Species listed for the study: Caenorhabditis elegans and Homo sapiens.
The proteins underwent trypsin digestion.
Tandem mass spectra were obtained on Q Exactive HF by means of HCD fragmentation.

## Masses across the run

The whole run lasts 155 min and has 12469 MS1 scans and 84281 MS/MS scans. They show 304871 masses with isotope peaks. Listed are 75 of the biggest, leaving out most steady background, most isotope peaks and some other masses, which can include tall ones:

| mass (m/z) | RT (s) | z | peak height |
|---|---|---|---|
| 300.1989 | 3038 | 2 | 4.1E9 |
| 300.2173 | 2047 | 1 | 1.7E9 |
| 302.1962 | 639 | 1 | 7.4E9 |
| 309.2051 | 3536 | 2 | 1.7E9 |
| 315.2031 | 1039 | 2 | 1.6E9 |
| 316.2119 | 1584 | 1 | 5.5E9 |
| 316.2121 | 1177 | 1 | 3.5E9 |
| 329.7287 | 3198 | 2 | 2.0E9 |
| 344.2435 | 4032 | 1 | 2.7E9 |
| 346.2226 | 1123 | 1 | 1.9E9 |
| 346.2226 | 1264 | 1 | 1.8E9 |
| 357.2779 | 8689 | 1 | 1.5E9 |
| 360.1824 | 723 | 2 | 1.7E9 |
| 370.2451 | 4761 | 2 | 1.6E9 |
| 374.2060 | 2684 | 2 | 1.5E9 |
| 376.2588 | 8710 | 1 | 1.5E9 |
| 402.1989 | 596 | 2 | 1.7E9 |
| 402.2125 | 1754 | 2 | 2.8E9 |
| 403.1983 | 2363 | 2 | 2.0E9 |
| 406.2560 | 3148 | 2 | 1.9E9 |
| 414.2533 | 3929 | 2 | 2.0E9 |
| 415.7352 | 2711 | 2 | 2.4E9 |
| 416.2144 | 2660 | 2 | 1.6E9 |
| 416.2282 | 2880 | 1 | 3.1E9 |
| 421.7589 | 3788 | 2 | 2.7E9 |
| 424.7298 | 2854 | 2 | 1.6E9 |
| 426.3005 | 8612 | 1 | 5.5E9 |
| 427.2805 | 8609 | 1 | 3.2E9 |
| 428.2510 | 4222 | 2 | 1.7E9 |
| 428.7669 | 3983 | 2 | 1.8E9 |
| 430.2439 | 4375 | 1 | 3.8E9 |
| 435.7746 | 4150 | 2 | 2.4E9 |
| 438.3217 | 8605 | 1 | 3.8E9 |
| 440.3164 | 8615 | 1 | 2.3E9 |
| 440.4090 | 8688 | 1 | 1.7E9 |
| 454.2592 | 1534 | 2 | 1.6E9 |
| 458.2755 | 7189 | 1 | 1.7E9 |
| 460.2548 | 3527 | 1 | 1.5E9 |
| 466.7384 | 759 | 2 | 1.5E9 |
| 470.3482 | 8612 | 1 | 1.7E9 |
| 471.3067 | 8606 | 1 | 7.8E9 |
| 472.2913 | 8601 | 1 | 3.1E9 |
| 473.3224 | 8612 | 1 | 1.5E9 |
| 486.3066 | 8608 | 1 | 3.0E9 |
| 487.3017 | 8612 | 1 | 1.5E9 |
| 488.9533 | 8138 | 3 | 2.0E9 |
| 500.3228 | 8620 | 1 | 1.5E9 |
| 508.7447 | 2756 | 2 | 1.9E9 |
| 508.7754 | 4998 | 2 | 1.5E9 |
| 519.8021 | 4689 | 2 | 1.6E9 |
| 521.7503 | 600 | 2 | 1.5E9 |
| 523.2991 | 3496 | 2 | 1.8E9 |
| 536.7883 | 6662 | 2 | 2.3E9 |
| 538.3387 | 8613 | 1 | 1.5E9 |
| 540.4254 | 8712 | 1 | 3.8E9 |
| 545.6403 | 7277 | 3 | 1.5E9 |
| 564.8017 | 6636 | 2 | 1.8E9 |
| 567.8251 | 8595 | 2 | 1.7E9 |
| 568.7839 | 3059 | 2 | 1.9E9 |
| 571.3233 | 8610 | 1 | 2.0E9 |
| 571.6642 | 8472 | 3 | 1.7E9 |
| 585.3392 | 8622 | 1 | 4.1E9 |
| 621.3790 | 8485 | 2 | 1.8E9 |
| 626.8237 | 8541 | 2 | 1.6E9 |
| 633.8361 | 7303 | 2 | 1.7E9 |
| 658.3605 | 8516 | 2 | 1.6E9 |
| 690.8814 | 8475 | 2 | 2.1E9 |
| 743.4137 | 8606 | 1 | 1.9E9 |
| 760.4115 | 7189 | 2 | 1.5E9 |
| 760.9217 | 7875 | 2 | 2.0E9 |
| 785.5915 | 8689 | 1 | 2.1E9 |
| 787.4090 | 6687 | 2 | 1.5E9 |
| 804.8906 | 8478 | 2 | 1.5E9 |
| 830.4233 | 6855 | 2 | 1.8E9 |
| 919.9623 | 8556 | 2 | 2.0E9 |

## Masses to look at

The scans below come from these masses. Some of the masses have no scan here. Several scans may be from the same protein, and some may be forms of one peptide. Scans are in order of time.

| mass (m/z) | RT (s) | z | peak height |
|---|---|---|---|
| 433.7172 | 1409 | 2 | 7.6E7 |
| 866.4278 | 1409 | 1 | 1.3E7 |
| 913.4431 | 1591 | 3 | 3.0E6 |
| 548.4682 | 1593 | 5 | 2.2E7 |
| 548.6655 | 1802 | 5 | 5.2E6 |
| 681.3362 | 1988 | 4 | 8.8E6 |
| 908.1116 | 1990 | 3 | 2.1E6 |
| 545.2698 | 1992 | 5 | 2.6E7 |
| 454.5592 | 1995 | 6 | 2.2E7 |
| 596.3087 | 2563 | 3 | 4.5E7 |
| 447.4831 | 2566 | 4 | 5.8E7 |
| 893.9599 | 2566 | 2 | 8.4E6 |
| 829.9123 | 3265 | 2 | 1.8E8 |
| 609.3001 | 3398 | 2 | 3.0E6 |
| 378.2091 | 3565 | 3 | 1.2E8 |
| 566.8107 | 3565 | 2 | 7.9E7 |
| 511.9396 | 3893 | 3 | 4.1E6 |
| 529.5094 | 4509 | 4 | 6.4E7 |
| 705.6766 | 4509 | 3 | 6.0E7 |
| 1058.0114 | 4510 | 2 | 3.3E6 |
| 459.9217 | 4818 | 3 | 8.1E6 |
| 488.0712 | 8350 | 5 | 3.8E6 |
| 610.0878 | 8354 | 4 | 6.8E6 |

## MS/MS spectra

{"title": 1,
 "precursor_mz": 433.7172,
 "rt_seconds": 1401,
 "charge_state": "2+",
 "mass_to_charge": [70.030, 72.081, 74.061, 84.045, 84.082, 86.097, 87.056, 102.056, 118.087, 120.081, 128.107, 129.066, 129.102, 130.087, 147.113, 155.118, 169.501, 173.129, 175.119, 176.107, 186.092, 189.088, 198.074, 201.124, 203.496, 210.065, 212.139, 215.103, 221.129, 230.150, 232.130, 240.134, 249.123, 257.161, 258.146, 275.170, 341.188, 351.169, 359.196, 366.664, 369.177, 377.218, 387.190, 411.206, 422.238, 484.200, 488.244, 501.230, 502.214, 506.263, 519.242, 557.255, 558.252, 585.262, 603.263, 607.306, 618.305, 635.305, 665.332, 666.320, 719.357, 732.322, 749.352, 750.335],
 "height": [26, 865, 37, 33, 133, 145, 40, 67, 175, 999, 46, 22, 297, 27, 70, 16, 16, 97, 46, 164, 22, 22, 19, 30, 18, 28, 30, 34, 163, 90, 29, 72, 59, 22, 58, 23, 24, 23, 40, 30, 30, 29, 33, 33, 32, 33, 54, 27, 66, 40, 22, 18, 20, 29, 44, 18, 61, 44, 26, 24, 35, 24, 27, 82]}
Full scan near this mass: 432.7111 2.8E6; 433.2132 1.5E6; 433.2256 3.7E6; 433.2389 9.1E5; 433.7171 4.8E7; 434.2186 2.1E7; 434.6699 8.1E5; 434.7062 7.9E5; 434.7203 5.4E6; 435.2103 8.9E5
Marked peaks:
- 72.081: immonium V
- 74.061: immonium T
- 84.045: immonium E-H2O
- 84.082: immonium K-NH3
- 87.056: immonium N
- 102.056: immonium E
- 118.087: y1
- 120.081: immonium F
- 212.139: internal TK-H2O
- 215.103: y2-NH3
- 221.129: a2
- 230.150: internal TK
- 232.130: y2
- 240.134: internal KE-H2O
- 249.123: b2
- 258.146: internal KE
- 359.196: internal TKE
- 366.664: b6-NH3²⁺
- 369.177: internal KEE-H2O
- 377.218: b3
- 387.190: internal KEE
- 488.244: b4-H2O
- 501.230: internal KEEN
- 506.263: b4
- 607.306: a5
- 618.305: y5
- 635.305: b5
- 719.357: y6
- 732.322: b6-NH3
- 749.352: b6
Peptide matches:
#1 FTKEENV | 99%

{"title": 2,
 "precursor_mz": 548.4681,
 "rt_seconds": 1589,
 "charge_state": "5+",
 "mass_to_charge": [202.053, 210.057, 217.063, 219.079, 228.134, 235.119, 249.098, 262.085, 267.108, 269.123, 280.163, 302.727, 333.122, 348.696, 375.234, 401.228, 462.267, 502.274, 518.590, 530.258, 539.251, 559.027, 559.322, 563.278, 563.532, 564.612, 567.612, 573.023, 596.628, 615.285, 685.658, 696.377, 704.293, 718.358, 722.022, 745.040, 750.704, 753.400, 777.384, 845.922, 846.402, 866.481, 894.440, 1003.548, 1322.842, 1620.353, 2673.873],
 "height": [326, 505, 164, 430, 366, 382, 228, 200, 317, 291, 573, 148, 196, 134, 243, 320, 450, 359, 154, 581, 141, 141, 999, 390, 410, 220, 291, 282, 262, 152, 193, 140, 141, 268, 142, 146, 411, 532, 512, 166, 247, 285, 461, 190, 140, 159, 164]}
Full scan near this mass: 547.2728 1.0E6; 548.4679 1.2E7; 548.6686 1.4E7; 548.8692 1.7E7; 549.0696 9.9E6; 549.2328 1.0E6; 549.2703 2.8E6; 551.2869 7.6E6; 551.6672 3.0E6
Marked peaks:
- 219.079: internal AM(+15.99)
- 228.134: b3
- 235.119: internal HP
- 249.098: internal EH-H2O
- 262.085: internal M(+15.99)N
- 267.108: internal EH
- 280.163: y5²⁺
- 333.122: internal AM(+15.99)N
- 348.696: y6²⁺
- 375.234: y3
- 462.267: y4
- 502.274: y9²⁺
- 518.590: y15³⁺
- 559.322: y5
- 596.628: y17³⁺
- 696.377: y6
- 718.358: y20³⁺
- 750.704: y21³⁺
- 753.400: y7
- 777.384: y15²⁺
- 845.922: y16²⁺
- 866.481: y8
- 894.440: y17²⁺
- 1003.548: y9
Peptide matches:
#1 GVAM(+15.99)NPVEHPHGGGNHQHIGHPSTVR | 99%

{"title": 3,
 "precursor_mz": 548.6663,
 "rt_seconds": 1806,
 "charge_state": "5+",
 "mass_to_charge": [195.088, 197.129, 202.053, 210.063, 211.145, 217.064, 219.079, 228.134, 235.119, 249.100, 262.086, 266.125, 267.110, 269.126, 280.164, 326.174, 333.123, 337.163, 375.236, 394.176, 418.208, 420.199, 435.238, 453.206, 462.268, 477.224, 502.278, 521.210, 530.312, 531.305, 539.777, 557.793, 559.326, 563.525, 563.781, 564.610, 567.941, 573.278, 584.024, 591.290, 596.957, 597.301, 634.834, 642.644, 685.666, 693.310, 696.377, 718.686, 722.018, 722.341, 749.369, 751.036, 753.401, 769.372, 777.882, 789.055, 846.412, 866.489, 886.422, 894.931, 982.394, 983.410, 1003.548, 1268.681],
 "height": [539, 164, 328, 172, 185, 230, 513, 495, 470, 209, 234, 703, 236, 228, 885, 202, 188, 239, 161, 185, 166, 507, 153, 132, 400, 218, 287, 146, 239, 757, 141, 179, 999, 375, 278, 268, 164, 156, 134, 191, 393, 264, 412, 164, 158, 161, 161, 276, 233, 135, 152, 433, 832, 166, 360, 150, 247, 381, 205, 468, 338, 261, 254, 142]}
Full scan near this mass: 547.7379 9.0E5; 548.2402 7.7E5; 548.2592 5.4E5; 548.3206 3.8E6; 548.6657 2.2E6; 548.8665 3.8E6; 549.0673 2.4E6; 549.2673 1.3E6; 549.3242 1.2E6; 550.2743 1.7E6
Compared with scan 2, this peptide measures about 0.99 Da heavier. Shared peaks include that scan's y4, y5, y5²⁺, y6, y7, y8, y9 and y9²⁺. Moved by the same mass, divided by the ion's charge: that scan's y15²⁺ to 777.882, y16²⁺ to 846.412, y17²⁺ to 894.931, y17³⁺ to 596.957, y20³⁺ to 718.686.
Marked peaks:
- 195.088: internal HG
- 197.129: internal PV
- 219.079: internal AM(+15.99)
- 228.134: b3
- 235.119: internal HP
- 249.100: internal EH-H2O
- 262.086: internal M(+15.99)N
- 266.125: internal HQ
- 267.110: internal EH
- 280.164: y5²⁺
- 326.174: internal PVE
- 333.123: internal AM(+15.99)N
- 375.236: y3
- 462.268: y4
- 502.278: y9²⁺
- 521.210: internal PHGGGN(+0.98)
- 557.793: y10-NH3²⁺
- 559.326: y5
- 564.610: y16³⁺
- 596.957: y17³⁺
- 634.834: y11²⁺
- 642.644: y18³⁺
- 685.666: y19³⁺
- 696.377: y6
- 718.686: y20³⁺
- 749.369: y14²⁺
- 751.036: y21³⁺
- 753.401: y7
- 769.372: y15-NH3²⁺
- 777.882: y15²⁺
- 789.055: y22³⁺
- 846.412: y16²⁺
- 866.489: y8
- 886.422: y17-NH3²⁺
- 894.931: y17²⁺
- 1003.548: y9
- 1268.681: y11
Peptide matches:
#1 GVAM(+15.99)NPVEHPHGGGN(+0.98)HQHIGHPSTVR | 60%
#2 GVAMNP(+15.99)VEHPHGGGN(+0.98)HQHIGHPSTVR | 20%
#3 GVAMNPVEH(+15.99)PHGGGN(+0.98)HQHIGHPSTVR | 10%
The doubt is over which residue is modified.

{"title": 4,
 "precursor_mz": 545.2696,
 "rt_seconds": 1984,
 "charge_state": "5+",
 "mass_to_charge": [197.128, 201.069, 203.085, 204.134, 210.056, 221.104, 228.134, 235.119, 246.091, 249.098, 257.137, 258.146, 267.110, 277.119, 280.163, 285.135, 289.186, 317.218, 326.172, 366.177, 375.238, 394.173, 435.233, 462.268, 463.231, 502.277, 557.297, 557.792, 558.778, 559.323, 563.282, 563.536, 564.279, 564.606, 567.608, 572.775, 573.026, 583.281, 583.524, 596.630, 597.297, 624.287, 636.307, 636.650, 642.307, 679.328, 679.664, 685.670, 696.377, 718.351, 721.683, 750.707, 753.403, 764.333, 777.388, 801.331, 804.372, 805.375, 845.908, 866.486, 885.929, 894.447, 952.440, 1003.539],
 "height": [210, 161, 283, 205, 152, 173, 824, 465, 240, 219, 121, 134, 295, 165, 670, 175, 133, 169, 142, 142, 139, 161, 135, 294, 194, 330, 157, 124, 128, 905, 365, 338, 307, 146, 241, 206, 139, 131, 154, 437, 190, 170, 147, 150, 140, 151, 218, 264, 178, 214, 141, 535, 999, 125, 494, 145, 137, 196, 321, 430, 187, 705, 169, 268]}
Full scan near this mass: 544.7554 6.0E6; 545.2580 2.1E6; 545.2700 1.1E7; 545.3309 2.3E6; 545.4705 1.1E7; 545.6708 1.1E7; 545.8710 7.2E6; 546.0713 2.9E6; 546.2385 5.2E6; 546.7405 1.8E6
Compared with scan 2, the neutral mass is about 15.99 Da lighter. Shared peaks include that scan's y9, y9²⁺, y15²⁺, y16²⁺, y17²⁺, y17³⁺, y20³⁺ and y21³⁺.
Marked peaks:
- 197.128: internal PV
- 203.085: internal AM
- 228.134: b3
- 235.119: internal HP
- 246.091: internal MN
- 249.098: internal EH-H2O
- 267.110: internal EH
- 280.163: y5²⁺
- 326.172: internal PVE
- 366.177: internal VEH
- 375.238: y3
- 462.268: y4
- 463.231: internal PVEH
- 502.277: y9²⁺
- 557.297: y10-H2O²⁺
- 557.792: y10-NH3²⁺
- 559.323: y5
- 564.279: y16³⁺
- 596.630: y17³⁺
- 642.307: b13²⁺
- 696.377: y6
- 718.351: y20³⁺
- 750.707: y21³⁺
- 753.403: y7
- 777.388: y15²⁺
- 845.908: y16²⁺
- 866.486: y8
- 885.929: y17-NH3²⁺
- 894.447: y17²⁺
- 1003.539: y9
Peptide matches:
#1 GVAMNPVEHPHGGGNHQHIGHPSTVR | 99%

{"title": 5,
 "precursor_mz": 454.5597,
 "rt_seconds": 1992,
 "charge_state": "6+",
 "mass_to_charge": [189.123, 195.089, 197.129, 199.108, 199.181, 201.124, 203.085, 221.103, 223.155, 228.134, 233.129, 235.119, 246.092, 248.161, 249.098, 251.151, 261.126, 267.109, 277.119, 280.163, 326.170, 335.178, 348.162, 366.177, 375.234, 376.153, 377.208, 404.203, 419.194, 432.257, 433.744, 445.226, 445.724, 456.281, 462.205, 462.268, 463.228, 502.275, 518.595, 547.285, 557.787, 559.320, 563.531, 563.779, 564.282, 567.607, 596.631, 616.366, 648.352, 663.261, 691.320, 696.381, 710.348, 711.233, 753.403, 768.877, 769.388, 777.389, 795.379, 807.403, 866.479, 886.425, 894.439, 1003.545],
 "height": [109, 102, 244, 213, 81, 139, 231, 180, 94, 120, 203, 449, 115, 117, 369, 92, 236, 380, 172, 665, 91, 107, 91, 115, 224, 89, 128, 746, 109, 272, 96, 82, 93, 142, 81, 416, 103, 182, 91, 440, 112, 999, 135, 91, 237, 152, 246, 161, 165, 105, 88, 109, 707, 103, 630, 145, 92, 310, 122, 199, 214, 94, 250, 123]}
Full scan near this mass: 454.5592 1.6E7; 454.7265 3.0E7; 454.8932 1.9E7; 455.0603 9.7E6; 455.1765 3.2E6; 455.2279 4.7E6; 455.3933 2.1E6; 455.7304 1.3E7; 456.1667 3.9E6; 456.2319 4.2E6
The same neutral mass as scan 4, in a different charge state and at about the same time. The peaks in common include scan 4's y7, y8, y9, y9²⁺, y15²⁺, y16³⁺, y17²⁺ and y17³⁺.
Marked peaks:
- 228.134: b3
- 280.163: y5²⁺
- 326.170: internal PVE
- 366.177: internal VEH
- 375.234: y3
- 377.208: y7²⁺
- 433.744: y8²⁺
- 462.268: y4
- 463.228: internal PVEH
- 502.275: y9²⁺
- 518.595: y15³⁺
- 557.787: y10-NH3²⁺
- 559.320: y5
- 564.282: y16³⁺
- 596.631: y17³⁺
- 696.381: y6
- 753.403: y7
- 768.877: y15-NH3²⁺
- 777.389: y15²⁺
- 866.479: y8
- 894.439: y17²⁺
- 1003.545: y9
Peptide matches:
#1 GVAMNPVEHPHGGGNHQHIGHPSTVR | 90%

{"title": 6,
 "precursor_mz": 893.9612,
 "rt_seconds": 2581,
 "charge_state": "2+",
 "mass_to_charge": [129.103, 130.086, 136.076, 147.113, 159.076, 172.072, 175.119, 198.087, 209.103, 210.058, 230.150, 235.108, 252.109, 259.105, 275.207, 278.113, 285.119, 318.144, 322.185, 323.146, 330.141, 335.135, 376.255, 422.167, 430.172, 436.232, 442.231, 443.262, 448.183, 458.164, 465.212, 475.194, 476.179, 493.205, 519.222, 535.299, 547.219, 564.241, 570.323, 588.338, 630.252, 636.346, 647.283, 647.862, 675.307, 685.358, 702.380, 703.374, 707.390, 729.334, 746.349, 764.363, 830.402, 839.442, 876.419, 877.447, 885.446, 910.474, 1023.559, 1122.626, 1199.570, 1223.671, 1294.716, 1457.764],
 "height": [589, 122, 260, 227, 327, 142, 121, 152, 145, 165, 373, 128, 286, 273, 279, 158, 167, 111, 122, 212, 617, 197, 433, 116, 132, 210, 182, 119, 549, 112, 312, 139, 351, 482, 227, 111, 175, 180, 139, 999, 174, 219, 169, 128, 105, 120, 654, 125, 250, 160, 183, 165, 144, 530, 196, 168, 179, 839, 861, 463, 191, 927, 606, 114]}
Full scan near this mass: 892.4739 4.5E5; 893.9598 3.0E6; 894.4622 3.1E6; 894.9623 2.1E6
Marked peaks:
- 129.103: y1-H2O
- 130.086: y1-NH3
- 136.076: immonium Y
- 147.113: y1
- 159.076: b2
- 172.072: internal GN
- 198.087: b3-H2O
- 209.103: internal AH
- 230.150: internal TK
- 235.108: internal YA
- 252.109: internal HN
- 259.105: internal SGN
- 275.207: y2
- 278.113: internal NY
- 322.185: internal IAH
- 323.146: internal AHN
- 330.141: b4
- 335.135: internal GNY
- 376.255: y3
- 422.167: internal SGNY
- 436.232: internal IAHN
- 442.231: internal PDTK
- 465.212: a5
- 475.194: b5-H2O
- 476.179: b5-NH3
- 493.205: b5
- 547.219: b6-NH3
- 564.241: b6
- 570.323: y5-H2O
- 588.338: y5
- 647.283: b7-H2O
- 647.862: y12²⁺
- 685.358: y6-NH3
- 702.380: y6
- 746.349: b8-H2O
- 764.363: b8
- 839.442: y7
- 877.447: b9
- 885.446: precursor-NH3²⁺
- 910.474: y8
- 1023.559: y9
- 1122.626: y10
- 1199.570: b12
- 1223.671: y11
- 1294.716: y12
- 1457.764: y13
Peptide matches:
#1 ASGNYATVIAHNPDTKK | 99%

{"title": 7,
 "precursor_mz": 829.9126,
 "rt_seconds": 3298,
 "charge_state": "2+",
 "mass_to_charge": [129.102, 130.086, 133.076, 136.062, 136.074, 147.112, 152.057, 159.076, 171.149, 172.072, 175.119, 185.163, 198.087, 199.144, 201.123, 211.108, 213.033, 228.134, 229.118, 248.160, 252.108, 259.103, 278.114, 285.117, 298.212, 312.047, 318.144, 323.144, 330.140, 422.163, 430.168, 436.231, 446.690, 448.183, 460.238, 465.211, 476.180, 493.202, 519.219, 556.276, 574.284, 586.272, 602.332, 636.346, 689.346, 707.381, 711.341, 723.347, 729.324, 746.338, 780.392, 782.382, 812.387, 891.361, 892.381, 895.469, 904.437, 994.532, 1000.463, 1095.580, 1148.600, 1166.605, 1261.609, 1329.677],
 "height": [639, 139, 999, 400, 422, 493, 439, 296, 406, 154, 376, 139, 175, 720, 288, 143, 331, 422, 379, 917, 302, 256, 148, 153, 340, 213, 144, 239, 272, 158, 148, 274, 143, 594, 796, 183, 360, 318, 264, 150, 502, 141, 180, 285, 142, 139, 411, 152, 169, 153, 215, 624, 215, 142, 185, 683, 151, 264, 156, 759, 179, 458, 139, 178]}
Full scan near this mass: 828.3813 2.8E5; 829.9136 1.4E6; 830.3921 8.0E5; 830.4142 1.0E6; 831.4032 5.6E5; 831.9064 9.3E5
Compared with scan 6, this peptide measures about 128.10 Da lighter. Recurring here: scan 6's b2, b4, b5 and y1. Shifted by that mass: scan 6's y3 to 248.160 (y2 here), y5 to 460.238 (y4 here), y6 to 574.284 (y5 here), y7 to 711.341 (y6 here), y8 to 782.382 (y7 here).
Marked peaks:
- 129.102: y1-H2O
- 130.086: y1-NH3
- 136.074: immonium Y
- 147.112: y1
- 159.076: b2
- 172.072: internal GN
- 198.087: b3-H2O
- 201.123: internal TV
- 248.160: y2
- 252.108: internal HN
- 259.103: internal SGN
- 278.114: internal NY
- 323.144: internal AHN
- 330.140: b4
- 422.163: internal SGNY
- 436.231: internal IAHN
- 460.238: y4
- 465.211: a5
- 476.180: b5-NH3
- 493.202: b5
- 556.276: y5-H2O
- 574.284: y5
- 711.341: y6
- 746.338: b8-H2O
- 782.382: y7
- 895.469: y8
- 994.532: y9
- 1095.580: y10
- 1148.600: y11-H2O
- 1166.605: y11
- 1329.677: y12
Peptide matches:
#1 ASGNYATVIAHNPDTK | 99%

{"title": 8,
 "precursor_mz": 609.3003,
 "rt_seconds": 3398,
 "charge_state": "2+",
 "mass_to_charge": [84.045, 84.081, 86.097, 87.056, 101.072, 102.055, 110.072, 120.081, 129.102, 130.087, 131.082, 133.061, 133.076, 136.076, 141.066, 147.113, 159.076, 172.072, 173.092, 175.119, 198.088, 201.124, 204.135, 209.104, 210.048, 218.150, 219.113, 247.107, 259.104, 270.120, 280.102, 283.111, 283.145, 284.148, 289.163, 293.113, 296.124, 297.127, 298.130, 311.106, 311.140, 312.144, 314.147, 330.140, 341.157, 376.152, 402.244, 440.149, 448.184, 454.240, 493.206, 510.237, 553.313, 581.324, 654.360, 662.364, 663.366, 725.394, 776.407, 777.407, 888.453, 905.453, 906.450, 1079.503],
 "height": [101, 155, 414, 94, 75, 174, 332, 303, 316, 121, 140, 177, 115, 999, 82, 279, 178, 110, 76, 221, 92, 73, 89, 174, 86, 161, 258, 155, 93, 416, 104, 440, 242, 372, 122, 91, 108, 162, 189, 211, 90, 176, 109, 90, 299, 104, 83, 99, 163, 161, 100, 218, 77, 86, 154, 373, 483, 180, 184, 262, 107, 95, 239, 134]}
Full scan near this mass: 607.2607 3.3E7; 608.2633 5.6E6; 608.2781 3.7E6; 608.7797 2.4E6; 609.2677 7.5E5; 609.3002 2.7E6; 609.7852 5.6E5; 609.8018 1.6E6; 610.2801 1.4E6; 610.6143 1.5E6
Relative to scan 7, the neutral mass is about 441.22 Da lighter. Shared peaks include scan 7's b2, b4 and b5. Moved by the same mass: that scan's y5 to 133.061 (y1 here), y6 to 270.120 (y2 here), y7 to 341.157 (y3 here), y8 to 454.240 (y4 here), y9 to 553.313 (y5 here).
Marked peaks:
- 86.097: immonium L/I
- 87.056: immonium N
- 110.072: immonium H
- 131.082: a2
- 133.061: y1
- 136.076: immonium Y
- 141.066: b2-H2O
- 159.076: b2
- 198.088: b3-H2O
- 259.104: internal SGN
- 270.120: y2
- 330.140: b4
- 341.157: y3
- 454.240: y4
- 493.206: b5
- 553.313: y5
- 654.360: y6
- 725.394: y7
- 888.453: y8
Peptide matches:
#1 ASGNYATVIAHN | 99%

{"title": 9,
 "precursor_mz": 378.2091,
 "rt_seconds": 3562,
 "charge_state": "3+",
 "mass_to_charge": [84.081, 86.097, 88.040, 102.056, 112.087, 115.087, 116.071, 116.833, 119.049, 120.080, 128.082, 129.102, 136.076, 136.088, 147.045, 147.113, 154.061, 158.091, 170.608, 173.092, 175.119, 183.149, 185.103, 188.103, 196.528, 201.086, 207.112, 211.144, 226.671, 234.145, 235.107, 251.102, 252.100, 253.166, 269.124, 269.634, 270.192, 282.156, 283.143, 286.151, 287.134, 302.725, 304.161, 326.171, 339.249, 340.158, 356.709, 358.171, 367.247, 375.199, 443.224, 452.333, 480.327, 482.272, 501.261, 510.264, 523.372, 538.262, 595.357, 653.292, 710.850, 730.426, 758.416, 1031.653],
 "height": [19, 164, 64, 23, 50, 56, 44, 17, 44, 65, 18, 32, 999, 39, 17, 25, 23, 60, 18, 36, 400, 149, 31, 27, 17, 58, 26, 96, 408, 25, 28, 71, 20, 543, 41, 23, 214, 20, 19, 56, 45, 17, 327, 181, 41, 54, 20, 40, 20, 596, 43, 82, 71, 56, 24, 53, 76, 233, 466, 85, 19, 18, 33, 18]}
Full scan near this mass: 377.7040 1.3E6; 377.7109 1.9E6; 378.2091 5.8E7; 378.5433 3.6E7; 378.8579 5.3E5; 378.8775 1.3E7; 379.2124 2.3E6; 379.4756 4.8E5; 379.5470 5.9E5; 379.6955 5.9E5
Marked peaks:
- 86.097: immonium L/I
- 88.040: immonium D
- 102.056: immonium E
- 112.087: immonium R-NH3
- 136.076: immonium Y
- 158.091: y1-NH3
- 173.092: internal AE-CO
- 175.119: y1
- 183.149: internal PL-CO
- 188.103: y3²⁺
- 201.086: internal AE
- 207.112: internal YA-CO
- 211.144: internal PL
- 235.107: internal YA
- 253.166: b2-NH3
- 269.634: y4²⁺
- 270.192: b2
- 286.151: y2-H2O
- 287.134: y2-NH3
- 304.161: y2
- 326.171: internal PLD
- 339.249: a3
- 358.171: y3-NH3
- 367.247: b3
- 375.199: y3
- 452.333: a4
- 480.327: b4
- 482.272: internal RPLD
- 501.261: y8-H2O²⁺
- 510.264: y8²⁺
- 538.262: y4
- 595.357: b5
- 653.292: y5
- 730.426: a6
- 758.416: b6
Peptide matches:
#1 LRPLDYAER | 99%

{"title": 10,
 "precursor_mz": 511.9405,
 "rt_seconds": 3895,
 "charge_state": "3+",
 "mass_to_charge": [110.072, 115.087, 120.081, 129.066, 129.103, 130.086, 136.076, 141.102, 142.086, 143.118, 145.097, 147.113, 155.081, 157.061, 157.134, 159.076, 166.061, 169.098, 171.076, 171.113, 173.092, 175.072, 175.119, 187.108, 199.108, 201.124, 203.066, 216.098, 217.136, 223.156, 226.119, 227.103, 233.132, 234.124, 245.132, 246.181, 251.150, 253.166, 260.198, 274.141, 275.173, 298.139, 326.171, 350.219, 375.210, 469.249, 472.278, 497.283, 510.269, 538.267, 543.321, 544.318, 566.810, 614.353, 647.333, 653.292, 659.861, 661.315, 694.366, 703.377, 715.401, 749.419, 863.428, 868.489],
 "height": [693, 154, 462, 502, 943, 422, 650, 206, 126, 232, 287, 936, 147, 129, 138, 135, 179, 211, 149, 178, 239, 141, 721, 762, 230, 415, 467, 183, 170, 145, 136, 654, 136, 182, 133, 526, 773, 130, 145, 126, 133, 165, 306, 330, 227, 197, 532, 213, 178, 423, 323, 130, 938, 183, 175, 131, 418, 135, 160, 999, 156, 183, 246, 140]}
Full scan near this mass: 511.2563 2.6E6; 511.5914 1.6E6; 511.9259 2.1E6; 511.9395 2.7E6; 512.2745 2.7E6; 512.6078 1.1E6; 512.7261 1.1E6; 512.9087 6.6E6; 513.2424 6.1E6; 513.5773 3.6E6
Compared with scan 9, the neutral mass is about 401.19 Da heavier. The peaks in common include that scan's y1, y4, y5 and y8²⁺.
Marked peaks:
- 129.066: b2
- 136.076: immonium Y
- 175.119: y1
- 216.098: b3
- 326.171: internal PLD
- 510.269: y8²⁺
- 538.267: y4
- 566.810: y9²⁺
- 653.292: y5
- 659.861: y10²⁺
- 694.366: y11-H2O²⁺
- 703.377: y11²⁺
- 863.428: y7
Peptide matches:
#1 GASK(+58.01)LRPLDYAER | 75%

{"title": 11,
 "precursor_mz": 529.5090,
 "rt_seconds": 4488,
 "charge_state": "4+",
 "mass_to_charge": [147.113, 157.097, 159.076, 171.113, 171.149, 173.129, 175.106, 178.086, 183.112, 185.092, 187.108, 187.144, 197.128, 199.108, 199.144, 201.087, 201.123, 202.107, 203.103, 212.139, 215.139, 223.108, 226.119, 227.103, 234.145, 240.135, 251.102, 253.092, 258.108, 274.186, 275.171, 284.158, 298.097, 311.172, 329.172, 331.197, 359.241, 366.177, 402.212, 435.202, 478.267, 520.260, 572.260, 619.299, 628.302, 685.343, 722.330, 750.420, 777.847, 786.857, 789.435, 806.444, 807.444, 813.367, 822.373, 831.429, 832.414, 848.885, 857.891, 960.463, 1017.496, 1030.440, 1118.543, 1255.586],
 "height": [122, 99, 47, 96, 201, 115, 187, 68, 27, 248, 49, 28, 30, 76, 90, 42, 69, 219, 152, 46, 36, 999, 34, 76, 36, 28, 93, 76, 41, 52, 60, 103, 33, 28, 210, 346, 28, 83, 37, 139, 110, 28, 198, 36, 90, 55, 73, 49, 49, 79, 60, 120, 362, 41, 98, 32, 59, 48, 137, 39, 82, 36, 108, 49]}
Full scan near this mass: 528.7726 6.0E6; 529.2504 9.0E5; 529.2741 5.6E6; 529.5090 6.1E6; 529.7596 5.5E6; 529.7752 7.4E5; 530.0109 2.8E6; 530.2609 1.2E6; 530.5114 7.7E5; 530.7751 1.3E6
Marked peaks:
- 147.113: y1
- 175.106: a2
- 185.092: b2-H2O
- 201.123: y2-NH3
- 203.103: b2
- 258.108: internal AEG
- 275.171: y3
- 284.158: b3-H2O
- 435.202: y4
- 572.260: y5
- 619.299: y11-H2O²⁺
- 628.302: y11²⁺
- 685.343: y6
- 722.330: y13²⁺
- 777.847: y14-H2O²⁺
- 786.857: y14²⁺
- 813.367: y15-H2O²⁺
- 822.373: y15²⁺
- 832.414: y7
- 848.885: y16-H2O²⁺
- 857.891: y16²⁺
- 960.463: y8
- 1017.496: y9
- 1118.543: y10
- 1255.586: y11
Peptide matches:
#1 TTVVAAEGMHTGQFIHC(+57.02)GAK | 99%

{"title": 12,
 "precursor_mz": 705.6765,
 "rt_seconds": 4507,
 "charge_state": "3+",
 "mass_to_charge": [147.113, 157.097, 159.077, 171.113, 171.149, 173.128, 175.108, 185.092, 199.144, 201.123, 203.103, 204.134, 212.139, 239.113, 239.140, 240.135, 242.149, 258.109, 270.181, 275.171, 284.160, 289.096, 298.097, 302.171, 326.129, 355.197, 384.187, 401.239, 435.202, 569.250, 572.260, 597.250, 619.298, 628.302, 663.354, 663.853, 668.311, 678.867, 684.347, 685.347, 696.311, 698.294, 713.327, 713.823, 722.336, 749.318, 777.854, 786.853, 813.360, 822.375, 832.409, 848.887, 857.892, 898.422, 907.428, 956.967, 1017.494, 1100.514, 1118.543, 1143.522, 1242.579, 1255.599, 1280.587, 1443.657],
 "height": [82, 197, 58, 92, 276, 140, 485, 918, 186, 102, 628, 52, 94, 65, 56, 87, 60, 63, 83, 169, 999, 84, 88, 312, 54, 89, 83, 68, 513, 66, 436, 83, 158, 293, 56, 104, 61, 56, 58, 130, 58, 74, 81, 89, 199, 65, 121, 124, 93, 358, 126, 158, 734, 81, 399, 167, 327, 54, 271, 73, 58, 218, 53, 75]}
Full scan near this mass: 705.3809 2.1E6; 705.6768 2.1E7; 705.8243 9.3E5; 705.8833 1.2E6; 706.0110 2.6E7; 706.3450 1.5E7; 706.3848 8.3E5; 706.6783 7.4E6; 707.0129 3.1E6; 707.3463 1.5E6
Same neutral mass as scan 11, at another charge and at about the same time. Recurring here: that scan's y9, y10, y11, y11²⁺, y13²⁺, y14²⁺, y15²⁺ and y16²⁺.
Marked peaks:
- 147.113: y1
- 159.077: internal TG
- 171.113: internal VA
- 171.149: internal VV-CO
- 175.108: a2
- 185.092: b2-H2O
- 199.144: internal VV
- 201.123: y2-NH3
- 203.103: b2
- 239.113: internal HT
- 242.149: internal VAA
- 258.109: internal AEG
- 270.181: internal VVA
- 275.171: y3
- 284.160: b3-H2O
- 289.096: internal C(+57.02)GA
- 298.097: internal HC(+57.02)
- 302.171: b3
- 326.129: internal GMH
- 401.239: b4
- 435.202: y4
- 572.260: y5
- 619.298: y11-H2O²⁺
- 628.302: y11²⁺
- 685.347: y6
- 713.327: y13-H2O²⁺
- 713.823: y13-NH3²⁺
- 722.336: y13²⁺
- 777.854: y14-H2O²⁺
- 786.853: y14²⁺
- 822.375: y15²⁺
- 832.409: y7
- 848.887: y16-H2O²⁺
- 857.892: y16²⁺
- 898.422: y17-H2O²⁺
- 907.428: y17²⁺
- 956.967: y18²⁺
- 1017.494: y9
- 1118.543: y10
- 1255.599: y11
- 1443.657: y13
Peptide matches:
#1 TTVVAAEGMHTGQFIHC(+57.02)GAK | 99%

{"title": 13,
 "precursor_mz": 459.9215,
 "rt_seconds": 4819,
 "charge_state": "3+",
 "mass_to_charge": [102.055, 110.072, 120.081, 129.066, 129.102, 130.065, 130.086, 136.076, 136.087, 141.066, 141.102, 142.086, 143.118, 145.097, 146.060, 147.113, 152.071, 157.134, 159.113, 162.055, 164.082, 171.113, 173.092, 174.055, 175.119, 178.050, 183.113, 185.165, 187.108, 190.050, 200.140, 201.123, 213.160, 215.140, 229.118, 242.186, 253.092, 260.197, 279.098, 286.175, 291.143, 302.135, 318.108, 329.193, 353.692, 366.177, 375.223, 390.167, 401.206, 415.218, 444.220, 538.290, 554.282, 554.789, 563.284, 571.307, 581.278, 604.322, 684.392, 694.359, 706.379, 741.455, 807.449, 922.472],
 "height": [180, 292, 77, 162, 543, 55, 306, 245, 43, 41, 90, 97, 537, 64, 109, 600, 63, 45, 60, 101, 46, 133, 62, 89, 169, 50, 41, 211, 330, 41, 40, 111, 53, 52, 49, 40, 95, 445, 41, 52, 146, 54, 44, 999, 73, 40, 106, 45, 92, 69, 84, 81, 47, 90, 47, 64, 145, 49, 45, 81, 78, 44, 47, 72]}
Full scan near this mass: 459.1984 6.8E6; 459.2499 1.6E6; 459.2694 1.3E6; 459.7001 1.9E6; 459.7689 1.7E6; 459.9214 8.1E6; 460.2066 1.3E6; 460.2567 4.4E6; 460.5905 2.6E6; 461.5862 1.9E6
Marked peaks:
- 110.072: immonium H
- 143.118: a2
- 171.113: b2
- 175.119: y1
- 242.186: a3
- 291.143: y5²⁺
- 329.193: y3
- 366.177: internal IHD
- 415.218: internal K(+58.01)DI
- 444.220: y4
- 554.282: b5-NH3
- 554.789: y9²⁺
- 571.307: b5
- 581.278: y5
- 604.322: y10²⁺
- 684.392: b6
- 694.359: y6
- 807.449: y7
- 922.472: y8
Peptide matches:
#1 GLVK(+58.01)DIIHDPGR | 75%

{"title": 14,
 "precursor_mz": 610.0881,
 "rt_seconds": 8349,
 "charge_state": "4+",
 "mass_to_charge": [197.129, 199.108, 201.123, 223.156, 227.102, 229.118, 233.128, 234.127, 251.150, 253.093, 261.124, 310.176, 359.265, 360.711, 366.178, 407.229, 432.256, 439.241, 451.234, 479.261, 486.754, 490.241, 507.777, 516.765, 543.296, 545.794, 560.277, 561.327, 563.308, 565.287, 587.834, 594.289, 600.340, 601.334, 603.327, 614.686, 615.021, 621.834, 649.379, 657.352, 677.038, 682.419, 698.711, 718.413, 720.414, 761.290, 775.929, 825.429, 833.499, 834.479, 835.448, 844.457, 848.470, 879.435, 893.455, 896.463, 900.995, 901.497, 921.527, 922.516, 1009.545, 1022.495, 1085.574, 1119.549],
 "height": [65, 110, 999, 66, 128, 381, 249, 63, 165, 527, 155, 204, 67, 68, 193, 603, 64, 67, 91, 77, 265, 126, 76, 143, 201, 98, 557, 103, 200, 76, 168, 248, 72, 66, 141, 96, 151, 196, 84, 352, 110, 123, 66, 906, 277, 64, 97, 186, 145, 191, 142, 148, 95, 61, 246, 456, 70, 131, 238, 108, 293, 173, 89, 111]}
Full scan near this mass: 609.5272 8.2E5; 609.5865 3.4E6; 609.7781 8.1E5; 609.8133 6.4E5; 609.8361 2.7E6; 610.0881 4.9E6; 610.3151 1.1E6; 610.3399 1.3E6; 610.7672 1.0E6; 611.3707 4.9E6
Marked peaks:
- 201.123: a2
- 229.118: b2
- 310.176: y2
- 366.178: internal IHD
- 407.229: y3
- 439.241: internal PGRGA
- 479.261: b4
- 490.241: internal AFRD
- 516.765: b10²⁺
- 565.287: b11²⁺
- 594.289: b5
- 614.686: y17³⁺
- 615.021: y17³⁺ iso1
- 621.834: b12²⁺
- 657.352: b13²⁺
- 677.038: b19³⁺
- 698.711: y19³⁺
- 825.429: y6
- 879.435: y7-NH3
- 896.463: y7
- 921.527: y17²⁺
- 1009.545: y8
Peptide matches:
#1 DIIHDPGRGAPLAIIAFRDPYK picked at isotope +2 | 99%

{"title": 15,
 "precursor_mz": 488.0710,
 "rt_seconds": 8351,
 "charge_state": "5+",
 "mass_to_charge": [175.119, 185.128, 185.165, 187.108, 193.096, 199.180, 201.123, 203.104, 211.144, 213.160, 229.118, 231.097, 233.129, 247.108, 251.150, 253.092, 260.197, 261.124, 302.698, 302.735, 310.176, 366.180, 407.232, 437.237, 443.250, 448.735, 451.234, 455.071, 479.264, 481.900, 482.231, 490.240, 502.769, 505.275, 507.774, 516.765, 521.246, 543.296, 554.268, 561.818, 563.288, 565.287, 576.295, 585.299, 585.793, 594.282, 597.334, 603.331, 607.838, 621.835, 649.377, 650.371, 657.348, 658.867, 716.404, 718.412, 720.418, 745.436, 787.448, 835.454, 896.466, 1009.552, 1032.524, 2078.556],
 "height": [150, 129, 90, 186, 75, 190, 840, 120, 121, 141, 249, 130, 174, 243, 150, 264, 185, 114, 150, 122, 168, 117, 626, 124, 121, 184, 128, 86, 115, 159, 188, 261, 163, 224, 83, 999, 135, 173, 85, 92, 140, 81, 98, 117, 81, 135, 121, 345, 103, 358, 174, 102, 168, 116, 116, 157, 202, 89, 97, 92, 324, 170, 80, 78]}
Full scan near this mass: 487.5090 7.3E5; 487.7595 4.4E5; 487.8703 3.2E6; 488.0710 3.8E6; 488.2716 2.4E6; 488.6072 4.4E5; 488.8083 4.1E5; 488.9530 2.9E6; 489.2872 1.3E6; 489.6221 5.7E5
Marked peaks:
- 185.128: internal LA
- 201.123: a2
- 211.144: internal PL
- 229.118: b2
- 233.129: internal PY-CO
- 251.150: internal IH
- 253.092: internal HD
- 261.124: internal PY
- 310.176: y2
- 366.180: internal IHD
- 407.232: y3
- 448.735: y7²⁺
- 479.264: b4
- 490.240: internal AFRD
- 505.275: y8²⁺
- 516.765: b10²⁺
- 561.818: y9²⁺
- 565.287: b11²⁺
- 594.282: b5
- 597.334: y10²⁺
- 621.835: b12²⁺
- 657.348: b13²⁺
- 896.466: y7
- 1009.552: y8
- 1032.524: b10
Peptide matches:
#1 DIIHDPGRGAPLAIIAFRDPYK picked at isotope +1 | 99%

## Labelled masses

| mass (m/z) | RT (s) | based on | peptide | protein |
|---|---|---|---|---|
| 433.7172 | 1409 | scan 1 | FTKEENV | rpl-8 |
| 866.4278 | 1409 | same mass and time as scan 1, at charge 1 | FTKEENV | rpl-8 |
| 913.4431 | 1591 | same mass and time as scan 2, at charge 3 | GVAM(+15.99)NPVEHPHGGGNHQHIGHPSTVR | rpl-8 |
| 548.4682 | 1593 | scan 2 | GVAM(+15.99)NPVEHPHGGGNHQHIGHPSTVR | rpl-8 |
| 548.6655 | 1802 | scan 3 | GVAM(+15.99)NPVEHPHGGGN(+0.98)HQHIGHPSTVR (site uncertain) | rpl-8 |
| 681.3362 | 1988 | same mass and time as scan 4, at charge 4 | GVAMNPVEHPHGGGNHQHIGHPSTVR | rpl-8 |
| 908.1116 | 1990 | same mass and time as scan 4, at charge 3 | GVAMNPVEHPHGGGNHQHIGHPSTVR | rpl-8 |
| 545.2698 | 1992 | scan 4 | GVAMNPVEHPHGGGNHQHIGHPSTVR | rpl-8 |
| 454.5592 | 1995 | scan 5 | GVAMNPVEHPHGGGNHQHIGHPSTVR | rpl-8 |
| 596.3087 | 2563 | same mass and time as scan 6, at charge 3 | ASGNYATVIAHNPDTKK | rpl-8 |
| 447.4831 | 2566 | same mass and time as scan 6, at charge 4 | ASGNYATVIAHNPDTKK | rpl-8 |
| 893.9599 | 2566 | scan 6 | ASGNYATVIAHNPDTKK | rpl-8 |
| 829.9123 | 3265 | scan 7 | ASGNYATVIAHNPDTK | rpl-8 |
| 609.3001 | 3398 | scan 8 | ASGNYATVIAHN | rpl-8 |
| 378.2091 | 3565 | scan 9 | LRPLDYAER | rpl-8 |
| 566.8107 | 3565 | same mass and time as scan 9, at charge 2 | LRPLDYAER | rpl-8 |
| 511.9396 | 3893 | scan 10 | GASK(+58.01)LRPLDYAER (uncertain) | rpl-8, if the peptide is right |
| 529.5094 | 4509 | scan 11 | TTVVAAEGMHTGQFIHC(+57.02)GAK | rpl-8 |
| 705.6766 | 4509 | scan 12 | TTVVAAEGMHTGQFIHC(+57.02)GAK | rpl-8 |
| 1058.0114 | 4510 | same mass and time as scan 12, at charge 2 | TTVVAAEGMHTGQFIHC(+57.02)GAK | rpl-8 |
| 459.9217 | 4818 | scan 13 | GLVK(+58.01)DIIHDPGR (uncertain) | rpl-8 (or a close relative), if the peptide is right |
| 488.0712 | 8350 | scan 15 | DIIHDPGRGAPLAIIAFRDPYK picked at isotope +1 | rpl-8 |
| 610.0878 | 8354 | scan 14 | DIIHDPGRGAPLAIIAFRDPYK picked at isotope +2 | rpl-8 |

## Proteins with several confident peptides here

- Scans 1, 2, 3, 4, 5, 6, 7, 8, 9, 11, 12, 14 and 15: 8 peptides of Large ribosomal subunit protein uL2 (rpl-8, Q9XVF7). These scans cover residues 29-37, 47-68, 74-93, 129-145, 201-226 and 254-260 of its 260 residues. Scans 10 and 13 may belong here too.